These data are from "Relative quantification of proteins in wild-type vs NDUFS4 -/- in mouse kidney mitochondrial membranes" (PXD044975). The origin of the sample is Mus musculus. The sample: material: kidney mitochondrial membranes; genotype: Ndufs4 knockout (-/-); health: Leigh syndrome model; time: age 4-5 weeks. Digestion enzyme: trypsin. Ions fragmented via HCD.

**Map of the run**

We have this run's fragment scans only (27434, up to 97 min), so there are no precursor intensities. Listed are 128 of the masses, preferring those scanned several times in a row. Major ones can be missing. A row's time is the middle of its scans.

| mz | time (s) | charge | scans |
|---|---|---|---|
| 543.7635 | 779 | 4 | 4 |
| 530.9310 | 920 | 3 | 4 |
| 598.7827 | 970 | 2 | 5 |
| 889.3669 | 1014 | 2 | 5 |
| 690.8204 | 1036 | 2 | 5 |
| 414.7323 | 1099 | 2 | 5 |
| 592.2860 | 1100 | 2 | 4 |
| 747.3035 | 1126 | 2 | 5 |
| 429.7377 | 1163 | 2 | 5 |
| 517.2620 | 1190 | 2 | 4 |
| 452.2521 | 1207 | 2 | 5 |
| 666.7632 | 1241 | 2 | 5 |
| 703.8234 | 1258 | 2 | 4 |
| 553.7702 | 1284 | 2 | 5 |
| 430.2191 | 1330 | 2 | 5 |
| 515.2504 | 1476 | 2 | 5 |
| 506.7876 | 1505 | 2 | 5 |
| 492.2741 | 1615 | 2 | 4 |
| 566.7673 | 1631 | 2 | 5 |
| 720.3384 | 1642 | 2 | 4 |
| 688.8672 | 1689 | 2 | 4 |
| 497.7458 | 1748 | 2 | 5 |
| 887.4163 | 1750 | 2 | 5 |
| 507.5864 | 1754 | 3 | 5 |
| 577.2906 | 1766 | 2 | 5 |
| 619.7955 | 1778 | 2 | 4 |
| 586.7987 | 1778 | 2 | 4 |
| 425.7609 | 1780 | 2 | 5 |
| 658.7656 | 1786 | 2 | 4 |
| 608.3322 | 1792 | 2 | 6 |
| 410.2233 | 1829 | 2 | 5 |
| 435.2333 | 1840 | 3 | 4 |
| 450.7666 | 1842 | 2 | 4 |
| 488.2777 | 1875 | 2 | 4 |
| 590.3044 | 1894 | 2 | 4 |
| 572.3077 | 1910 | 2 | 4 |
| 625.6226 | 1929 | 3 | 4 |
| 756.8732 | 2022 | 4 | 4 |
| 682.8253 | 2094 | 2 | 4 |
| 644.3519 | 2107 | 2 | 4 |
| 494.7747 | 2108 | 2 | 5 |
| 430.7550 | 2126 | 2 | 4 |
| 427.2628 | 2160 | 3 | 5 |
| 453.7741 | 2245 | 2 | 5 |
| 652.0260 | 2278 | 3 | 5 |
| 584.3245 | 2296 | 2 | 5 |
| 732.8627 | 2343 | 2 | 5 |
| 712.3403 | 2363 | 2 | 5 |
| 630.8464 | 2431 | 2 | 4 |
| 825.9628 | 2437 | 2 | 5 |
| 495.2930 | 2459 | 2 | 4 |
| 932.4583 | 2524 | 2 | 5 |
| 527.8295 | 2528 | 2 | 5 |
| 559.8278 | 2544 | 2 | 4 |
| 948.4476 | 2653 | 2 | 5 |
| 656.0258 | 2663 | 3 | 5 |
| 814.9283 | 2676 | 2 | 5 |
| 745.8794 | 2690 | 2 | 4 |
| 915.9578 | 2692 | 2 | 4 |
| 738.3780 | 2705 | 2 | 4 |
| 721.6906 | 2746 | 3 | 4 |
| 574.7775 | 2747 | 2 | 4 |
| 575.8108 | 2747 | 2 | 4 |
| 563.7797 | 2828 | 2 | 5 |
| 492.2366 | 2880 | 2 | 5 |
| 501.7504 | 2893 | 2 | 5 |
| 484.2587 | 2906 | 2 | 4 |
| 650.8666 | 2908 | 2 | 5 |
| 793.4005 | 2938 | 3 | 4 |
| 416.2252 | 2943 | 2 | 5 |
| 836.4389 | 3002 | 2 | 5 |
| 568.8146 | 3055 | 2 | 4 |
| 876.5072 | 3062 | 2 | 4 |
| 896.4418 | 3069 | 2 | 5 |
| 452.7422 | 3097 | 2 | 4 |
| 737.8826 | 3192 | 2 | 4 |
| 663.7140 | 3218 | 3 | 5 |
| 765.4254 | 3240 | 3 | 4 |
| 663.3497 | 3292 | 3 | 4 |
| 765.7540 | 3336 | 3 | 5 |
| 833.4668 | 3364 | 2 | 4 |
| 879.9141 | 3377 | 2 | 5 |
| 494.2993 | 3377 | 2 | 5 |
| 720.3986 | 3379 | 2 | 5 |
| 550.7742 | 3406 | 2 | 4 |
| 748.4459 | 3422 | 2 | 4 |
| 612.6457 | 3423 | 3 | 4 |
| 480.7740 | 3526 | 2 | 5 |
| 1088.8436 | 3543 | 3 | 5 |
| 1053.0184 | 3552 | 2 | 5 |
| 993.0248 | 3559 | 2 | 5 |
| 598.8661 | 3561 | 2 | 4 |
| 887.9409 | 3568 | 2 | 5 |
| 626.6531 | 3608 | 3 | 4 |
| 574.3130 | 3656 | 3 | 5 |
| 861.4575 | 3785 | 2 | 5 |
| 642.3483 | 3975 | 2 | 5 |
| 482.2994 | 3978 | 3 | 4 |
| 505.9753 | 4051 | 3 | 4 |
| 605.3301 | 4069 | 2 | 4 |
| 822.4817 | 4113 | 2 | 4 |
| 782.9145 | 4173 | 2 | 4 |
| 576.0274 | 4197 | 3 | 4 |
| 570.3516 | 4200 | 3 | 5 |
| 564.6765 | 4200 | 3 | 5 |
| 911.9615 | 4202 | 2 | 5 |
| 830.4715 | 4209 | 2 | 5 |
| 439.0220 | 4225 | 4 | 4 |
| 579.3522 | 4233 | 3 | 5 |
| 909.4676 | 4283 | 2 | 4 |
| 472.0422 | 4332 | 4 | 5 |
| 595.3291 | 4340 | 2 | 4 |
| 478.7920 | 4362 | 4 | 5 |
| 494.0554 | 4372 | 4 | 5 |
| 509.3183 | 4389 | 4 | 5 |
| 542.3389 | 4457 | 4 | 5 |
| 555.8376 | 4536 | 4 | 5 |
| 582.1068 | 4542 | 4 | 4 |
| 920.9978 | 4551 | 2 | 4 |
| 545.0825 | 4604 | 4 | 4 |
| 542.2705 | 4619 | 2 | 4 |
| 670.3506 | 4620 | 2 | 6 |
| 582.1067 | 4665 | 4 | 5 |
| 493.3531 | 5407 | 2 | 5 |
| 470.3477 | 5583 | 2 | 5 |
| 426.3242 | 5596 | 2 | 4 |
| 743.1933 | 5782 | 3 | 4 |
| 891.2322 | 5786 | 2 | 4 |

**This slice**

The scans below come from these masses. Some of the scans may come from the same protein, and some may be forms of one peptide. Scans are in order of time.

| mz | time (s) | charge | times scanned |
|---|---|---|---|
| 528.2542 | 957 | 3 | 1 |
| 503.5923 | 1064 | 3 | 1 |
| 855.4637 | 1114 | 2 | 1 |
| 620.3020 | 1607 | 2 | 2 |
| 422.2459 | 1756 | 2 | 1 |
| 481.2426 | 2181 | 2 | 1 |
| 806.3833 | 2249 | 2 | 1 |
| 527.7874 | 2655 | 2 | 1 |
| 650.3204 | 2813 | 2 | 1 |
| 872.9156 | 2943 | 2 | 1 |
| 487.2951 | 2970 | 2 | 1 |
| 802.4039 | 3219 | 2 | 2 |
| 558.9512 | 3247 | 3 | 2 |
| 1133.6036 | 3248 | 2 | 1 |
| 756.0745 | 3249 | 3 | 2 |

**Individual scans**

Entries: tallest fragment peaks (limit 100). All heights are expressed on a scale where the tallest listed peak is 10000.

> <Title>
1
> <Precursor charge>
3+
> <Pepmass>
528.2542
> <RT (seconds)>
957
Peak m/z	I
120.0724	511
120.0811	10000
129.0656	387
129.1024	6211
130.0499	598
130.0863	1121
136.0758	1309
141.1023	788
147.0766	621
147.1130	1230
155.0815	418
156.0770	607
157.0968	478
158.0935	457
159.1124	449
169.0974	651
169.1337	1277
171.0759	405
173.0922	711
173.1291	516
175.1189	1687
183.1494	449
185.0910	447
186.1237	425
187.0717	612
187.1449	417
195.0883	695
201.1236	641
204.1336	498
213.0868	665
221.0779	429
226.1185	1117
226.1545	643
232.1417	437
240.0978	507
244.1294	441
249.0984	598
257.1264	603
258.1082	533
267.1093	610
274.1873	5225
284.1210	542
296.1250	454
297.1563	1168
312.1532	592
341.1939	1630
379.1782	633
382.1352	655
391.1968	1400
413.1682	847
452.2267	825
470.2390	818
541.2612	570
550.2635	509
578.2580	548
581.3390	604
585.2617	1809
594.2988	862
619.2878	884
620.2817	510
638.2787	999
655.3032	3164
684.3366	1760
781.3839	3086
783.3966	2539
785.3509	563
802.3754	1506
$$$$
Rank 1: KPGEENFPVDEHGK
Probability correct: 99%
From: Aldo-keto reductase family 1 member C21 (Akr1c21, Q91WR5)
Ion assignments: imm(F) 120.0811, y1-18 129.1024, y1-17 130.0863, y1 147.1130, int(PG) 155.0815, y2-18 186.1237, int(GE) 187.0717, int(HG) 195.0883, y2 204.1336, b2 226.1545, int(EH-18) 249.0984, int(EH) 267.1093, int(PVD) 312.1532, y3 341.1939, int(DEH) 382.1352, y7^2 391.1968, int(PGEE) 413.1682, y4-18 452.2267, y4 470.2390, b5 541.2612, int(PVDEH) 578.2580, y5 585.2617, b6-17 638.2787, b6 655.3032, y6 684.3366, y7 781.3839, b7-17 785.3509, b7 802.3754

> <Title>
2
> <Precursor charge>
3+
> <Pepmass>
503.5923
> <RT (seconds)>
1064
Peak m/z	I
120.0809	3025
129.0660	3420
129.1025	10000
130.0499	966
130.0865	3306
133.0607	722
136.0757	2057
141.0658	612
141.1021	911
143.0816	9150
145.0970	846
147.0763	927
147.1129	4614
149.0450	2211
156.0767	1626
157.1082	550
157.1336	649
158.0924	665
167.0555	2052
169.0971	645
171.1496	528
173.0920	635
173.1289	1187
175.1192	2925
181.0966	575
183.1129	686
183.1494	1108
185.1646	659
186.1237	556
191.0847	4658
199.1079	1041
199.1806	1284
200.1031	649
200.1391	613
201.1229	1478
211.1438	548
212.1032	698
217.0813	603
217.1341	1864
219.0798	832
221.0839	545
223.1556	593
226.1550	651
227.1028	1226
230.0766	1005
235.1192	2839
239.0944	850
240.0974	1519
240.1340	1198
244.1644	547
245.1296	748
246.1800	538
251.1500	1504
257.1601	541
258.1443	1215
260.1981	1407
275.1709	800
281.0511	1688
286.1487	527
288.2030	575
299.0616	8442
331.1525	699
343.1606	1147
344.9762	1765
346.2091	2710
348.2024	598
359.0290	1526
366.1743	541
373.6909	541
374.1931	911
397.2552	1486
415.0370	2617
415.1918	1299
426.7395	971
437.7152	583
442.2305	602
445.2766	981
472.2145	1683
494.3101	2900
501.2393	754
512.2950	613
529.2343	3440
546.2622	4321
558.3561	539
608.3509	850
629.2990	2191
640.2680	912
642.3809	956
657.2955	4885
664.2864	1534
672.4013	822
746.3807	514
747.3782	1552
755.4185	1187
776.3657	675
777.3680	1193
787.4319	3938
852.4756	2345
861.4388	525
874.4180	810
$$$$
Rank 1: REEGGQPFNPHLK
Probability correct: 99%
From: Cytochrome P450 2J5 (Cyp2j5, O54749)
Ion assignments: imm(F) 120.0809, y1-18 129.1025, y1-17 130.0865, y1 147.1129, y2 260.1981, b2 286.1487, int(PHL) 348.2024, y3 397.2552, b3 415.1918, y7^2 426.7395, b4 472.2145, y4 494.3101, a5 501.2393, b5 529.2343, y5 608.3509, a6 629.2990, b6-17 640.2680, b6 657.2955, y6 755.4185, y7 852.4756

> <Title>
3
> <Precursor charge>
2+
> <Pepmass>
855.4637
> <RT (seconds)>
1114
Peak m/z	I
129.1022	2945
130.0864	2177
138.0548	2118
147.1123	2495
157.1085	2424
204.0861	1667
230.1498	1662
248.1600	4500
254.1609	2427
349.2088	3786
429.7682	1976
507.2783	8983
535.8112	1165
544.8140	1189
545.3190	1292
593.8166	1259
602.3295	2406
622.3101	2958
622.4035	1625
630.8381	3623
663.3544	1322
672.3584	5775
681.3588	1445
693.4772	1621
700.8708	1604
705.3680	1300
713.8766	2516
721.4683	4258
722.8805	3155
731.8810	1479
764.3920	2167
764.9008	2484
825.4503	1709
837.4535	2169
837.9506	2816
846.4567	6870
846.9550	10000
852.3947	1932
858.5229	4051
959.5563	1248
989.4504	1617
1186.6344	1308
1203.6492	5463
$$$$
Rank 1: RPGLVVVHTEDGTTTK
Probability correct: 99%
From: ATP synthase F(1) complex subunit delta, mitochondrial (Atp5f1d, Q9D3D9)
Ion assignments: y1-18 129.1022, y1-17 130.0864, y1 147.1123, y2-18 230.1498, y2 248.1600, b2 254.1609, y3 349.2088, b8^2 429.7682, y5 507.2783, b10-18^2 535.8112, b10^2 544.8140, b10^2 M+1 545.3190, b11-17^2 593.8166, b11^2 602.3295, y6 622.3101, b6 622.4035, b12^2 630.8381, b13-18^2 672.3584, b13^2 681.3588, a7 693.4772, b7 721.4683, b14-18^2 722.8805, b14^2 731.8810, precursor-18^2 846.4567, precursor-17^2 846.9550, y8 852.3947, b8 858.5229, y9 989.4504, b11-17 1186.6344, b11 1203.6492

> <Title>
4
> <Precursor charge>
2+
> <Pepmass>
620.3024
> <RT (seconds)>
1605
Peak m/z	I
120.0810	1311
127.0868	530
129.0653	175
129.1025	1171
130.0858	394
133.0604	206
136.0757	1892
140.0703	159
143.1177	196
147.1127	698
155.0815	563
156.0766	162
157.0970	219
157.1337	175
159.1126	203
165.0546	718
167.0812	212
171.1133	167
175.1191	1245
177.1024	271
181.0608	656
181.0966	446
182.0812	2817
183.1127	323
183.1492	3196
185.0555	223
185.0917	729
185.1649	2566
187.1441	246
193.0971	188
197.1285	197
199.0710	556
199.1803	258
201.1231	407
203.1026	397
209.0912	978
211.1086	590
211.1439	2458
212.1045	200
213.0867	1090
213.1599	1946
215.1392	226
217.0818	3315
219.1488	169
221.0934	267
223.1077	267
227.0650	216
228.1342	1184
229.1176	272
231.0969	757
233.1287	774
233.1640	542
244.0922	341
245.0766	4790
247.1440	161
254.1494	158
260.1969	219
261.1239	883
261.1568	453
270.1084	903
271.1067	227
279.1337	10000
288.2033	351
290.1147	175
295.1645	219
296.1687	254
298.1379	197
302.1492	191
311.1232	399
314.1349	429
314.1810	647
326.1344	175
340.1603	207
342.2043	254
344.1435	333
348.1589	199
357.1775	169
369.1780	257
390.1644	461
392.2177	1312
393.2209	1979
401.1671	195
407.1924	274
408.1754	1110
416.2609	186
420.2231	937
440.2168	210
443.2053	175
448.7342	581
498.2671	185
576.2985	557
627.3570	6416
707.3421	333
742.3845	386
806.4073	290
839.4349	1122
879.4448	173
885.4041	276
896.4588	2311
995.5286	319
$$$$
Rank 1: DEVGPDPNQLR
Probability correct: 99%
From: Homogentisate 1,2-dioxygenase (Hgd, O09173)
Ion assignments: y1 175.1191, a2 217.0818, b2-18 227.0650, b2 245.0766, int(VGP) 254.1494, int(GPD) 270.1084, y2 288.2033, y5^2 314.1810, b3-18 326.1344, int(PNQ) 340.1603, b3 344.1435, int(VGPD) 369.1780, b4 401.1671, y3 416.2609, y7^2 420.2231, y8-17^2 440.2168, y8^2 448.7342, y9^2 498.2671, y5 627.3570, y6 742.3845, y7 839.4349, y8 896.4588, y9 995.5286

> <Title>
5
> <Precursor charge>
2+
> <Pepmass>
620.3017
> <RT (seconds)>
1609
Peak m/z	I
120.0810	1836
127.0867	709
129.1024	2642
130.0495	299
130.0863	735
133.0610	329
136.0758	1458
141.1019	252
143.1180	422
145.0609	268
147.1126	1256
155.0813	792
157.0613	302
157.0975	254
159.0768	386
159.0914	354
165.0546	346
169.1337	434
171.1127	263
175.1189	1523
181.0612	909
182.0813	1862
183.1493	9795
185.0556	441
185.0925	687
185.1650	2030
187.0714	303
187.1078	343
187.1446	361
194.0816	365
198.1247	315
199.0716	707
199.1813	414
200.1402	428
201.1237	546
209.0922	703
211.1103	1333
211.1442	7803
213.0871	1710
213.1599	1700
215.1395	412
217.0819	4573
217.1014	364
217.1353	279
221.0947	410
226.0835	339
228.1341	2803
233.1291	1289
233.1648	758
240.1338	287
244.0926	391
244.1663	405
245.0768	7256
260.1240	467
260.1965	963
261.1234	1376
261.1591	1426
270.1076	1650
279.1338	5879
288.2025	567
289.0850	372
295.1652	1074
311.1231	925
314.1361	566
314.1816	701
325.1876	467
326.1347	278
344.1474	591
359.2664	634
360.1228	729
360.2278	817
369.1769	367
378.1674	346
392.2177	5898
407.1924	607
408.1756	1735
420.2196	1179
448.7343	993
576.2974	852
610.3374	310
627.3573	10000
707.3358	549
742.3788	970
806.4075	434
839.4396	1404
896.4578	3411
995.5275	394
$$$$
The same precursor as scan 4 and at about the same time. The peaks in common include scan 4's y5, y5^2, y6, y7, y7^2, y8, y8^2 and y9.
Rank 1: DEVGPDPNQLR
Probability correct: 99%
From: Homogentisate 1,2-dioxygenase (Hgd, O09173)
Ion assignments: y1 175.1189, a2 217.0819, b2 245.0768, int(GPD) 270.1076, y2 288.2025, y5^2 314.1816, b3-18 326.1347, b3 344.1474, int(VGPD) 369.1769, y7^2 420.2196, y8^2 448.7343, y5-17 610.3374, y5 627.3573, y6 742.3788, y7 839.4396, y8 896.4578, y9 995.5275

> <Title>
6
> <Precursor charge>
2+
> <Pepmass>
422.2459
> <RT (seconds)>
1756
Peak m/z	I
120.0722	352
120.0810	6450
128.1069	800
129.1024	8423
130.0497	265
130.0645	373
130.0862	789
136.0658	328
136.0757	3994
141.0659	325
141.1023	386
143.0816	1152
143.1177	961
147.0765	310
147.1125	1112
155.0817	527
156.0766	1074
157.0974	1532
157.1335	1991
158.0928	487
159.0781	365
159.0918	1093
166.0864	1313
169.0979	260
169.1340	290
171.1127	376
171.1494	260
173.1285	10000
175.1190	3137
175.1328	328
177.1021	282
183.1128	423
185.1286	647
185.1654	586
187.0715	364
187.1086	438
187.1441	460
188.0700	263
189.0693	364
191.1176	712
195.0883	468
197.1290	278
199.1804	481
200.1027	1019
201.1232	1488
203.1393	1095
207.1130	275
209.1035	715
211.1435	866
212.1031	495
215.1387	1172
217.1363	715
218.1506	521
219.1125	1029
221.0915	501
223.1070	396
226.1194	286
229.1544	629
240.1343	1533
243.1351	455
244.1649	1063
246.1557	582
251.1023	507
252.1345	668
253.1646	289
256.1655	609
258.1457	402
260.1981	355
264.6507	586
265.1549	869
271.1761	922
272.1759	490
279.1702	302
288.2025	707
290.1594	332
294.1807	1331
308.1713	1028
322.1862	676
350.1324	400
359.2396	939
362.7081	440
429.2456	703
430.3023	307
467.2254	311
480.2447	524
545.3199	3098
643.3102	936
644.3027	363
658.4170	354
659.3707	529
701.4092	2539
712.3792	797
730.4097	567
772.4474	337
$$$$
Rank 1: AAGVWLAR
Probability correct: 99%
From: Mitochondrial import receptor subunit TOM6 homolog (Tomm6, Q9CQN3)
Ion assignments: b2 143.0816, y1-17 158.0928, imm(W) 159.0918, y1 175.1190, b3 200.1027, y2 246.1557, y4-17^2 264.6507, y3 359.2396, y4 545.3199, y6 701.4092, y7 772.4474

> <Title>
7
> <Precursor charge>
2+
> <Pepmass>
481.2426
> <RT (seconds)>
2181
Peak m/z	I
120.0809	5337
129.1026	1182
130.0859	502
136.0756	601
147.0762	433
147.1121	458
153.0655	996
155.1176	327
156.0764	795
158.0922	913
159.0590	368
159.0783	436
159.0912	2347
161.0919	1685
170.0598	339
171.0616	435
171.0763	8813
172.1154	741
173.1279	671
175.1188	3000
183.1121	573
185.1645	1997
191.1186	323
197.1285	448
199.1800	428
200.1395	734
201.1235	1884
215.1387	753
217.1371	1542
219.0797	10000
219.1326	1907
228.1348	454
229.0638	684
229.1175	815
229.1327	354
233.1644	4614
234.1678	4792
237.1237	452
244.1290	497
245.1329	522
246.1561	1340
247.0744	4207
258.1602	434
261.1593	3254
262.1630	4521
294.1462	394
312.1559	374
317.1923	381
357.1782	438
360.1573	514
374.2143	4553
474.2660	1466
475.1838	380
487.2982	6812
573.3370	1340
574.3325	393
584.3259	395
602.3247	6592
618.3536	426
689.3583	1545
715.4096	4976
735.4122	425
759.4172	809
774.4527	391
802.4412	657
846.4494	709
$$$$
Rank 1: DMLDLGAAR
Probability correct: 99%
From: ATP synthase F(1) complex subunit delta, mitochondrial (Atp5f1d, Q9D3D9)
Ion assignments: y1-17 158.0922, y1 175.1188, int(LD-28) 201.1235, int(ML-28) 217.1371, a2 219.0797, b2-18 229.0638, int(LD) 229.1175, int(ML) 245.1329, y2 246.1561, b2 247.0744, y3 317.1923, int(DLGA) 357.1782, b3 360.1573, y4 374.2143, b4 475.1838, y5 487.2982, y6 602.3247, y7 715.4096, y8 846.4494

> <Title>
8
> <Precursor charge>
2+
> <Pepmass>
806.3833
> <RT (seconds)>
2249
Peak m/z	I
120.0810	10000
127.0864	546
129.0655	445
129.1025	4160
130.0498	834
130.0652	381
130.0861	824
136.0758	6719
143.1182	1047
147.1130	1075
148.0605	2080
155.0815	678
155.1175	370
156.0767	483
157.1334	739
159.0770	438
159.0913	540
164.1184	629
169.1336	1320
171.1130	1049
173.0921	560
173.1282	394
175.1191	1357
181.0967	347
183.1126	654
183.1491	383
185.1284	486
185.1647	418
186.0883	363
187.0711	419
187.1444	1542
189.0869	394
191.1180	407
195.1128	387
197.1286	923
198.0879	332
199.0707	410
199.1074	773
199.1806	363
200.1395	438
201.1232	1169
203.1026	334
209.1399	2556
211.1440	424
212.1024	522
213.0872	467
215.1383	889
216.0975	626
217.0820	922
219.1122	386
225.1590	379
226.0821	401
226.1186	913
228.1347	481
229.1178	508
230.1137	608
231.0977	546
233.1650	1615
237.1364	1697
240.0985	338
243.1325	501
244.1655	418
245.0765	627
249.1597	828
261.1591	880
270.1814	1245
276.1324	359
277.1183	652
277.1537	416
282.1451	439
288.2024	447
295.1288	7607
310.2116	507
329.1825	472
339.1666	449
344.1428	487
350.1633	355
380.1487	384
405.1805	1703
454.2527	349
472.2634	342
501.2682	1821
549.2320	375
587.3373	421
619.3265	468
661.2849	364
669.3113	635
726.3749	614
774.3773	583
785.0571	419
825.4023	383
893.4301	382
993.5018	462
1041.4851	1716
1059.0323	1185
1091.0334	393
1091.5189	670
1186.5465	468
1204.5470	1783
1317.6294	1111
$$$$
Rank 1: KTEQGPPSSEYIFE
Probability correct: 65%
From: Ornithine aminotransferase, mitochondrial (Oat, P29758), if the peptide is right
Ion assignments: imm(F) 120.0810, y1-18 130.0498, imm(Y) 136.0758, y1 148.0605, y2-18 277.1183, int(PPS) 282.1451, y2 295.1288, int(GPPS) 339.1666, int(PPSSEY) 661.2849, b8 825.4023, b10 1041.4851, b11-18 1186.5465, b11 1204.5470, b12 1317.6294

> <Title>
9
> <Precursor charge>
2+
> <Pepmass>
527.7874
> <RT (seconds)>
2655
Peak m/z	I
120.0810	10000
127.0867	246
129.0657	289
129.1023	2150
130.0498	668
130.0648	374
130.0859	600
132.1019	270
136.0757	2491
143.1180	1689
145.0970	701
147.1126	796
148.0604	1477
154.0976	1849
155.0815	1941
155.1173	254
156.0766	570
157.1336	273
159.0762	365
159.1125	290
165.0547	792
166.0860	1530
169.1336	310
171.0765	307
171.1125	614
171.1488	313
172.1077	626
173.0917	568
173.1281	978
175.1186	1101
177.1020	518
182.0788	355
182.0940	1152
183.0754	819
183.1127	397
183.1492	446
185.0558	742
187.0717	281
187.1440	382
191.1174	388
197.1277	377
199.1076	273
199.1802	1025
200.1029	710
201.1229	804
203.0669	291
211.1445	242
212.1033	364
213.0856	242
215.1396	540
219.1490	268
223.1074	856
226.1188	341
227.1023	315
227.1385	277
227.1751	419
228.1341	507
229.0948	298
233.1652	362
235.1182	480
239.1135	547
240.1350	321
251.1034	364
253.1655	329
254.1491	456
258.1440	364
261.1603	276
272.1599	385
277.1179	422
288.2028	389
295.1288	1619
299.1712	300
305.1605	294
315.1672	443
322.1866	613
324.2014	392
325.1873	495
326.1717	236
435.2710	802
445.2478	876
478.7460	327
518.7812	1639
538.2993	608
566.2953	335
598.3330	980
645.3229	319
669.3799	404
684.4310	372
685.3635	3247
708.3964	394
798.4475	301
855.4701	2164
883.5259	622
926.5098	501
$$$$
Rank 1: QAGLSYIRF
Probability correct: 99%
From: ATP synthase F(1) complex subunit epsilon, mitochondrial (Atp5f1e, P56382)
Ion assignments: imm(F) 120.0810, int(AG) 129.0657, imm(Y) 136.0757, int(GL-28) 143.1180, y1 166.0860, int(GL) 171.1125, a2 172.1077, int(LS-28) 173.1281, b2-18 182.0940, b2-17 183.0754, int(LS-18) 183.1127, b2 200.1029, int(LS) 201.1229, int(SY-28) 223.1074, b3-18 239.1135, int(GLS-18) 240.1350, int(SY) 251.1034, int(GLS) 258.1440, y2-17 305.1605, y2 322.1866, y3 435.2710, b8^2 445.2478, precursor-18^2 518.7812, y4 598.3330, y5 685.3635, y6 798.4475, y7 855.4701, y8 926.5098

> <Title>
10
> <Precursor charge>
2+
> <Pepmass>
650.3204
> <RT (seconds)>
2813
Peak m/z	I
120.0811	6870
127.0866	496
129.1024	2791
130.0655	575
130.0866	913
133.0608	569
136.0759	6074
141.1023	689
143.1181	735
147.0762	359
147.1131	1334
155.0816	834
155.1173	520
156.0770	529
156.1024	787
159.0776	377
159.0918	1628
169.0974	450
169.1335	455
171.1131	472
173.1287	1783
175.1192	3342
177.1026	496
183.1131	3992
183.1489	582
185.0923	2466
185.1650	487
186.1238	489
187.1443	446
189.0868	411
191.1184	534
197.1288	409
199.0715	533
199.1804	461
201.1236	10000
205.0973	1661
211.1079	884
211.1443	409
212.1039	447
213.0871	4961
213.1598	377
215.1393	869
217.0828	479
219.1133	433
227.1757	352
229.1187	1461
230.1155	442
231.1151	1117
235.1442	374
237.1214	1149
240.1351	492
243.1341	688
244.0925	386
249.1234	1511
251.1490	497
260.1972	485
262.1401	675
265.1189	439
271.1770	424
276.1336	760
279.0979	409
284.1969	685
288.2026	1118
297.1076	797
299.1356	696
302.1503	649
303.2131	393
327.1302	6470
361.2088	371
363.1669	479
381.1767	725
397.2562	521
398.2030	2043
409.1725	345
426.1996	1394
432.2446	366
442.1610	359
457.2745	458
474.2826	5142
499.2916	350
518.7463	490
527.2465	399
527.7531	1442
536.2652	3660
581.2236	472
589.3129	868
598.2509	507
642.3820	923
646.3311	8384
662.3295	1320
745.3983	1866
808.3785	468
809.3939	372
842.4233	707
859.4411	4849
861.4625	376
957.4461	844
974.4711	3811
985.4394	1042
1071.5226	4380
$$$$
Rank 1: EVPDNVGDWLR
Probability correct: 99%
From: Mitochondrial import receptor subunit TOM6 homolog (Tomm6, Q9CQN3)
Ion assignments: imm(W) 159.0918, int(VP-28) 169.1335, y1 175.1192, int(PD-28) 185.0923, int(VP) 197.1288, a2 201.1236, b2-18 211.1079, int(PD) 213.0871, b2 229.1187, y2-17 271.1770, y2 288.2026, int(PDN) 327.1302, int(VPDN) 426.1996, y3 474.2826, y9-17^2 527.7531, y9^2 536.2652, y4 589.3129, int(PDNVGD) 598.2509, y5 646.3311, y6 745.3983, y7-17 842.4233, y7 859.4411, y8-17 957.4461, y8 974.4711, y9 1071.5226

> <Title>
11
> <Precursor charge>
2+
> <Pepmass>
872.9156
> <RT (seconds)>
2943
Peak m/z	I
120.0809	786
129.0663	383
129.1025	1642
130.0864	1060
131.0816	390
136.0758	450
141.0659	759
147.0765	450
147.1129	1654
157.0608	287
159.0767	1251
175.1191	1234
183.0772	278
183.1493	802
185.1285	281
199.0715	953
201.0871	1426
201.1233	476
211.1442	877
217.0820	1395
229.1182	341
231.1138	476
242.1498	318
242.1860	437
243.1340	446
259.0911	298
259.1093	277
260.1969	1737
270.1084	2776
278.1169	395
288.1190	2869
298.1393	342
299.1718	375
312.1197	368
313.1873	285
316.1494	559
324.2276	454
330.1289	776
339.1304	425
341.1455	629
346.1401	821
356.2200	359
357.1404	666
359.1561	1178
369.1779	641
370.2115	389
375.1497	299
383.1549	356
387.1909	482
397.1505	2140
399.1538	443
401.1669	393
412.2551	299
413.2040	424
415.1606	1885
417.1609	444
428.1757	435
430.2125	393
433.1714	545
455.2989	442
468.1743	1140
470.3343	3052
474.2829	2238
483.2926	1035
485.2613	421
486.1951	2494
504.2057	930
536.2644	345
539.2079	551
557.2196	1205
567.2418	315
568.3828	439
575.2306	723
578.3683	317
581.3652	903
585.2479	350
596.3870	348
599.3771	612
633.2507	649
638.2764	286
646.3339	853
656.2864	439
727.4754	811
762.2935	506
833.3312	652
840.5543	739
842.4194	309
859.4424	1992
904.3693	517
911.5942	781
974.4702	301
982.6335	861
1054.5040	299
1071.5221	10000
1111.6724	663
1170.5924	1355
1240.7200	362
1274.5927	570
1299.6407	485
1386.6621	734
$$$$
Against scan 10, this peptide measures about 445.19 Da heavier. Shared peaks include scan 10's y1, y3, y5, y7, y8, y9 and y9^2.
Rank 1: ASEASEVPDNVGDWLR
Probability correct: 90%
From: Mitochondrial import receptor subunit TOM6 homolog (Tomm6, Q9CQN3)
Ion assignments: a2 131.0816, b2-18 141.0659, b2 159.0767, y1 175.1191, b3-18 270.1084, b3 288.1190, int(SEV-18) 298.1393, int(SEV) 316.1494, b4-18 341.1455, b4 359.1561, int(SEAS) 375.1497, int(ASEV) 387.1909, int(SEVP) 413.2040, int(EASE) 417.1609, b5-18 428.1757, y3 474.2829, y9^2 536.2644, b6-18 557.2196, b6 575.2306, y5 646.3339, b7-18 656.2864, y7-17 842.4194, y7 859.4424, y8 974.4702, y9-17 1054.5040, y9 1071.5221, y10 1170.5924, y11 1299.6407, y12 1386.6621

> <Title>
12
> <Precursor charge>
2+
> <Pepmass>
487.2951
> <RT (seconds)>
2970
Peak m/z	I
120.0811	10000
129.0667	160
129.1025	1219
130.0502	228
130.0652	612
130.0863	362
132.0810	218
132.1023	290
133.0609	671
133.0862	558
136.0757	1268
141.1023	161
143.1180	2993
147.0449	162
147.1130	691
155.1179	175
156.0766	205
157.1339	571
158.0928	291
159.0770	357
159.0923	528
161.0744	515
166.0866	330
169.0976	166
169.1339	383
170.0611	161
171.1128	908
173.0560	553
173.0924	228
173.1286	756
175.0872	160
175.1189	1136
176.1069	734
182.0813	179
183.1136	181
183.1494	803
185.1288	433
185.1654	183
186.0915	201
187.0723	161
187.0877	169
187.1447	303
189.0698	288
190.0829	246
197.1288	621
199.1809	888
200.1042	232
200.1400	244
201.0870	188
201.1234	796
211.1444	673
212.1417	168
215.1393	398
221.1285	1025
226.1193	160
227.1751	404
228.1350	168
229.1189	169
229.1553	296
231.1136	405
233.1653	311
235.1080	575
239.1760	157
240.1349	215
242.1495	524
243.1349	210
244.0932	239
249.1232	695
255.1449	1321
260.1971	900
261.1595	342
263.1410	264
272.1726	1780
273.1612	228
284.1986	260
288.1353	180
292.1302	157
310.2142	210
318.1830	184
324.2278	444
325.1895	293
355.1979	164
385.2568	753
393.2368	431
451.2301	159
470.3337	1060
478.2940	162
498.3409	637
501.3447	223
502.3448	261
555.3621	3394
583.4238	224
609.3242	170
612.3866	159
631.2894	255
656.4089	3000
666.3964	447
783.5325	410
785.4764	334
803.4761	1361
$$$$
Rank 1: GLFTGLIPR
Probability correct: 99%
From: Mitochondrial glutathione transporter SLC25A40 (Slc25a40, Q8BGP6)
Ion assignments: imm(F) 120.0811, a2 143.1180, y1-17 158.0928, int(TG) 159.0770, b2 171.1128, y1 175.1189, int(IP-28) 183.1494, int(LI-28) 199.1809, int(IP) 211.1444, int(FT-28) 221.1285, int(LI) 227.1751, int(FT-18) 231.1136, int(LF-28) 233.1653, int(FT) 249.1232, y2-17 255.1449, int(LF) 261.1595, y2 272.1726, int(GLI) 284.1986, b3 318.1830, int(LIP) 324.2278, y3 385.2568, y7-18^2 393.2368, precursor-18^2 478.2940, y4 498.3409, y5 555.3621, y6 656.4089, y7 803.4761

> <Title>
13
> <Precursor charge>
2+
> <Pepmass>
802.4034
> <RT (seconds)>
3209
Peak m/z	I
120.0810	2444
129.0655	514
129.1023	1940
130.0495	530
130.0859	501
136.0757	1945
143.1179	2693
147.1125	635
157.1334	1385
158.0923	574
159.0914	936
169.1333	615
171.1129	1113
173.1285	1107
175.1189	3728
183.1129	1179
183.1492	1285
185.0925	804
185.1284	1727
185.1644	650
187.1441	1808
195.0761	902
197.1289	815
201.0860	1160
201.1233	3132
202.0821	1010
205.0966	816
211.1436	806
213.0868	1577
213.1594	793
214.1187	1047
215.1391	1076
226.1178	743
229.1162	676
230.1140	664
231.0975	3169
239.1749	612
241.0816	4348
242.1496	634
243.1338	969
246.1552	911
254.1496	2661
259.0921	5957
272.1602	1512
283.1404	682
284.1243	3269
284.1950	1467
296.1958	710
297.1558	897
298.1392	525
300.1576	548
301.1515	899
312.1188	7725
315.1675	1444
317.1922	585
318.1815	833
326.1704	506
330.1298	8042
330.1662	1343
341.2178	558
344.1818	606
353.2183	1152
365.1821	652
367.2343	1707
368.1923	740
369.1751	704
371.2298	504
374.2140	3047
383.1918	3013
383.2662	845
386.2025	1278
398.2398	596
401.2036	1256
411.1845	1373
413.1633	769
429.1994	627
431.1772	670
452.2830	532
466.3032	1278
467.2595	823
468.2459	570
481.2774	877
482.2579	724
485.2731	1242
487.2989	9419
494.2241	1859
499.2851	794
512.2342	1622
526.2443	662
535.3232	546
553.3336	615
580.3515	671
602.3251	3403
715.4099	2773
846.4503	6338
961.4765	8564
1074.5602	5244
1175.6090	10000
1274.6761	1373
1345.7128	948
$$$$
Relative to scan 7, the neutral mass is about 642.32 Da heavier. Shared peaks include scan 7's y1, y2, y3, y4, y5, y6, y7 and y8.
Rank 1: EEAVTLDMLDLGAAR
Probability correct: 99%
From: ATP synthase F(1) complex subunit delta, mitochondrial (Atp5f1d, Q9D3D9)
Ion assignments: int(GA) 129.0655, int(AV-28) 143.1179, y1-17 158.0923, int(AV) 171.1129, int(VT-28) 173.1285, y1 175.1189, int(VT-18) 183.1129, int(TL-28) 187.1441, int(TL-18) 197.1289, int(EA) 201.0860, int(VT) 201.1233, int(TL) 215.1391, int(LD) 229.1162, a2 231.0975, b2-18 241.0816, int(LGA) 242.1496, y2 246.1552, int(AVT-18) 254.1496, b2 259.0921, int(AVT) 272.1602, int(EAV) 300.1576, b3-18 312.1188, y3 317.1922, b3 330.1298, int(TLD) 330.1662, y4 374.2140, a4 401.2036, b4-18 411.1845, b4 429.1994, y5 487.2989, b5-18 512.2342, y6 602.3251, y7 715.4099, y8 846.4503, y9 961.4765, y10 1074.5602, y11 1175.6090, y12 1274.6761, y13 1345.7128

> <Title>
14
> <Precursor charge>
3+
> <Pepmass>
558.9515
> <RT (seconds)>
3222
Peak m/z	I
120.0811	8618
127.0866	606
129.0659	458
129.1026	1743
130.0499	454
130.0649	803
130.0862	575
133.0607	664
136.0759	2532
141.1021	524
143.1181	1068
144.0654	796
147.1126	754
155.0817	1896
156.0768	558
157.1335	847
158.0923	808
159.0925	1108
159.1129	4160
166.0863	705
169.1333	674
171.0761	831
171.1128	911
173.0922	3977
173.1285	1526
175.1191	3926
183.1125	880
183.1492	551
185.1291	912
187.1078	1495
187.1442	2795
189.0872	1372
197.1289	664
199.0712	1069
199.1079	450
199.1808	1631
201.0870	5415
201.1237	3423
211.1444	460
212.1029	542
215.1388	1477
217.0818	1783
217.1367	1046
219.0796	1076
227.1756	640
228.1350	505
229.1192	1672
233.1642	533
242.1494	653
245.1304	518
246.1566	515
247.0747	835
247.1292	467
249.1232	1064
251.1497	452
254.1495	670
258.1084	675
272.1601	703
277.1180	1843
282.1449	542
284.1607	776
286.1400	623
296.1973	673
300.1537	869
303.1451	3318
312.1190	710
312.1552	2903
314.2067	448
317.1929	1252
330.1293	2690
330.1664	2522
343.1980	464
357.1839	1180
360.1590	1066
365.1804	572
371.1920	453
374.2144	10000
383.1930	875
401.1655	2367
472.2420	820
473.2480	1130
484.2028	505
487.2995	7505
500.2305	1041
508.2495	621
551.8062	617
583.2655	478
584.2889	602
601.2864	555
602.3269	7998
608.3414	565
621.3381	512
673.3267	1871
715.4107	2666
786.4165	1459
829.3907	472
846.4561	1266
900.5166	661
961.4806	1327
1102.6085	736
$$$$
Relative to scan 13, this peptide measures about 71.04 Da heavier. Shared peaks include scan 13's y2, y3, y4, y5, y6, y7, y8 and y9. Moved by the same mass: that scan's b2 to 330.1293 (b3 here), b3 to 401.1655 (b4 here), b4 to 500.2305 (b5 here).
Rank 1: AEEAVTLDMLDLGAAR
Probability correct: 99%
From: ATP synthase F(1) complex subunit delta, mitochondrial (Atp5f1d, Q9D3D9)
Ion assignments: y1-17 158.0923, a2 173.0922, y1 175.1191, b2 201.0870, int(LGA) 242.1494, y2 246.1566, int(AVT-18) 254.1495, int(AVT) 272.1601, int(EAV-18) 282.1449, int(DLG) 286.1400, int(VTL-18) 296.1973, int(EAV) 300.1537, b3-18 312.1190, int(TLD-18) 312.1552, int(VTL) 314.2067, y3 317.1929, b3 330.1293, int(TLD) 330.1664, y4-17 357.1839, int(LDM) 360.1590, y4 374.2144, b4 401.1655, y9-18^2 472.2420, y5 487.2995, b5 500.2305, b6 601.2864, y6 602.3269, y7 715.4107, b8 829.3907, y8 846.4561, y9 961.4806

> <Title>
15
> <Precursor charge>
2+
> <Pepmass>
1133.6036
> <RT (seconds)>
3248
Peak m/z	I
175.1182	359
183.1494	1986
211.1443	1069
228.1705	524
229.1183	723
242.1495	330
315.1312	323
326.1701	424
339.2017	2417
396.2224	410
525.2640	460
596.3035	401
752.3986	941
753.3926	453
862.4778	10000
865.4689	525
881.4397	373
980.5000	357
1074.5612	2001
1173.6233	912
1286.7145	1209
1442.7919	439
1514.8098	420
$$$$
Rank 1: VEPIQGEAGVIVPDPGYLTGVR
Probability correct: 90%
From: Ornithine aminotransferase, mitochondrial (Oat, P29758)
Ion assignments: y1 175.1182, int(PI-28) 183.1494, int(PI) 211.1443, b2 229.1183, int(IQ) 242.1495, int(QGE) 315.1312, b3 326.1701, int(PIQ) 339.2017, int(PIQG) 396.2224, int(PIQGE) 525.2640, int(PIQGEA) 596.3035, b7 753.3926, y8 862.4778, b9 881.4397, b10 980.5000, y10 1074.5612, y11 1173.6233, y12 1286.7145, y14 1442.7919

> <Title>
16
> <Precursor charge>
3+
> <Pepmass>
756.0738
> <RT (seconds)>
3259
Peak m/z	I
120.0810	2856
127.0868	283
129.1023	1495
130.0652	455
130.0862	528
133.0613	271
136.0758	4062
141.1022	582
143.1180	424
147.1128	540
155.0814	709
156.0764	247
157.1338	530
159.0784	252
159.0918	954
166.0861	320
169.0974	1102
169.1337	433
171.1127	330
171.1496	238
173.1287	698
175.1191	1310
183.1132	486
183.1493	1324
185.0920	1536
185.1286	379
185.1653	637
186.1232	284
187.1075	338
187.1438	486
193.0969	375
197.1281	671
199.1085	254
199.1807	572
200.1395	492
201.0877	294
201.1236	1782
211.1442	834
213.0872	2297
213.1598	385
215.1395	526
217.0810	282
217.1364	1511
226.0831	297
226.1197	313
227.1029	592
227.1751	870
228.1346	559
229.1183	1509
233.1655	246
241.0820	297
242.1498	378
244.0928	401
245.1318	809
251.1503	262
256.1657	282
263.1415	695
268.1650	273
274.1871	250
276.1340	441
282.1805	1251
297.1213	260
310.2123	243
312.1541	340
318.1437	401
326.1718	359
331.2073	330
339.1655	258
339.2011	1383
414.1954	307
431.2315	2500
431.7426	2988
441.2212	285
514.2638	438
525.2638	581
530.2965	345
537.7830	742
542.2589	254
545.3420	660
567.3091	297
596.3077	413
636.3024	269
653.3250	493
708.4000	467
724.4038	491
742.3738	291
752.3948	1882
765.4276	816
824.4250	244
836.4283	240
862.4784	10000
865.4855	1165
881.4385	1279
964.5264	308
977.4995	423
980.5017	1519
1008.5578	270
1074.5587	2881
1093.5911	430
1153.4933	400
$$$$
Same neutral mass as scan 15, at another charge and at about the same time. Shared peaks include scan 15's b2, b3, b9, b10, y1, y8 and y10.
Rank 1: VEPIQGEAGVIVPDPGYLTGVR
Probability correct: 99%
From: Ornithine aminotransferase, mitochondrial (Oat, P29758)
Ion assignments: imm(Y) 136.0758, y1 175.1191, a2 201.1236, int(AGV) 228.1346, b2 229.1183, y2 274.1871, int(IVP) 310.2123, int(VPD) 312.1541, int(PGY) 318.1437, b3 326.1718, y3 331.2073, int(PIQ) 339.2011, int(PGYL) 431.2315, y8^2 431.7426, int(PIQGE) 525.2638, y10^2 537.7830, y5 545.3420, b5 567.3091, int(PIQGEA) 596.3077, y6 708.4000, y7 765.4276, b8 824.4250, y8 862.4784, b9 881.4385, y9 977.4995, b10 980.5017, y10 1074.5587, b11 1093.5911

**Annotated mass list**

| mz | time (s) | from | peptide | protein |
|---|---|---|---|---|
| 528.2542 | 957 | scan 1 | KPGEENFPVDEHGK | Akr1c21 |
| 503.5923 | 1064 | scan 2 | REEGGQPFNPHLK | Cyp2j5 |
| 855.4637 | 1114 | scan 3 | RPGLVVVHTEDGTTTK | Atp5f1d |
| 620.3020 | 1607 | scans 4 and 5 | DEVGPDPNQLR | Hgd |
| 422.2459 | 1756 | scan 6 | AAGVWLAR | Tomm6 |
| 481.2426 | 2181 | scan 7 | DMLDLGAAR | Atp5f1d |
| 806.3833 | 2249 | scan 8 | KTEQGPPSSEYIFE (uncertain) | Oat, if the peptide is right |
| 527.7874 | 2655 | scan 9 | QAGLSYIRF | Atp5f1e |
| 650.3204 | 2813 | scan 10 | EVPDNVGDWLR | Tomm6 |
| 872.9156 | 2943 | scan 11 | ASEASEVPDNVGDWLR | Tomm6 |
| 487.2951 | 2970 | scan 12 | GLFTGLIPR | Slc25a40 |
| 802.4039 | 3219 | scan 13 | EEAVTLDMLDLGAAR | Atp5f1d |
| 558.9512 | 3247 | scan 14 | AEEAVTLDMLDLGAAR | Atp5f1d |
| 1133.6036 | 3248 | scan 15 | VEPIQGEAGVIVPDPGYLTGVR | Oat |
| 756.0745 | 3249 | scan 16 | VEPIQGEAGVIVPDPGYLTGVR | Oat |

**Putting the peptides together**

- Scans 3, 7, 13 and 14: 4 peptides of ATP synthase F(1) complex subunit delta, mitochondrial (Atp5f1d, Q9D3D9). These scans cover residues 81-96 and 116-131 of its 168 residues.
- Scans 6, 10 and 11: 3 peptides of Mitochondrial import receptor subunit TOM6 homolog (Tomm6, Q9CQN3). These scans cover residues 14-29 and 53-60 of its 74 residues.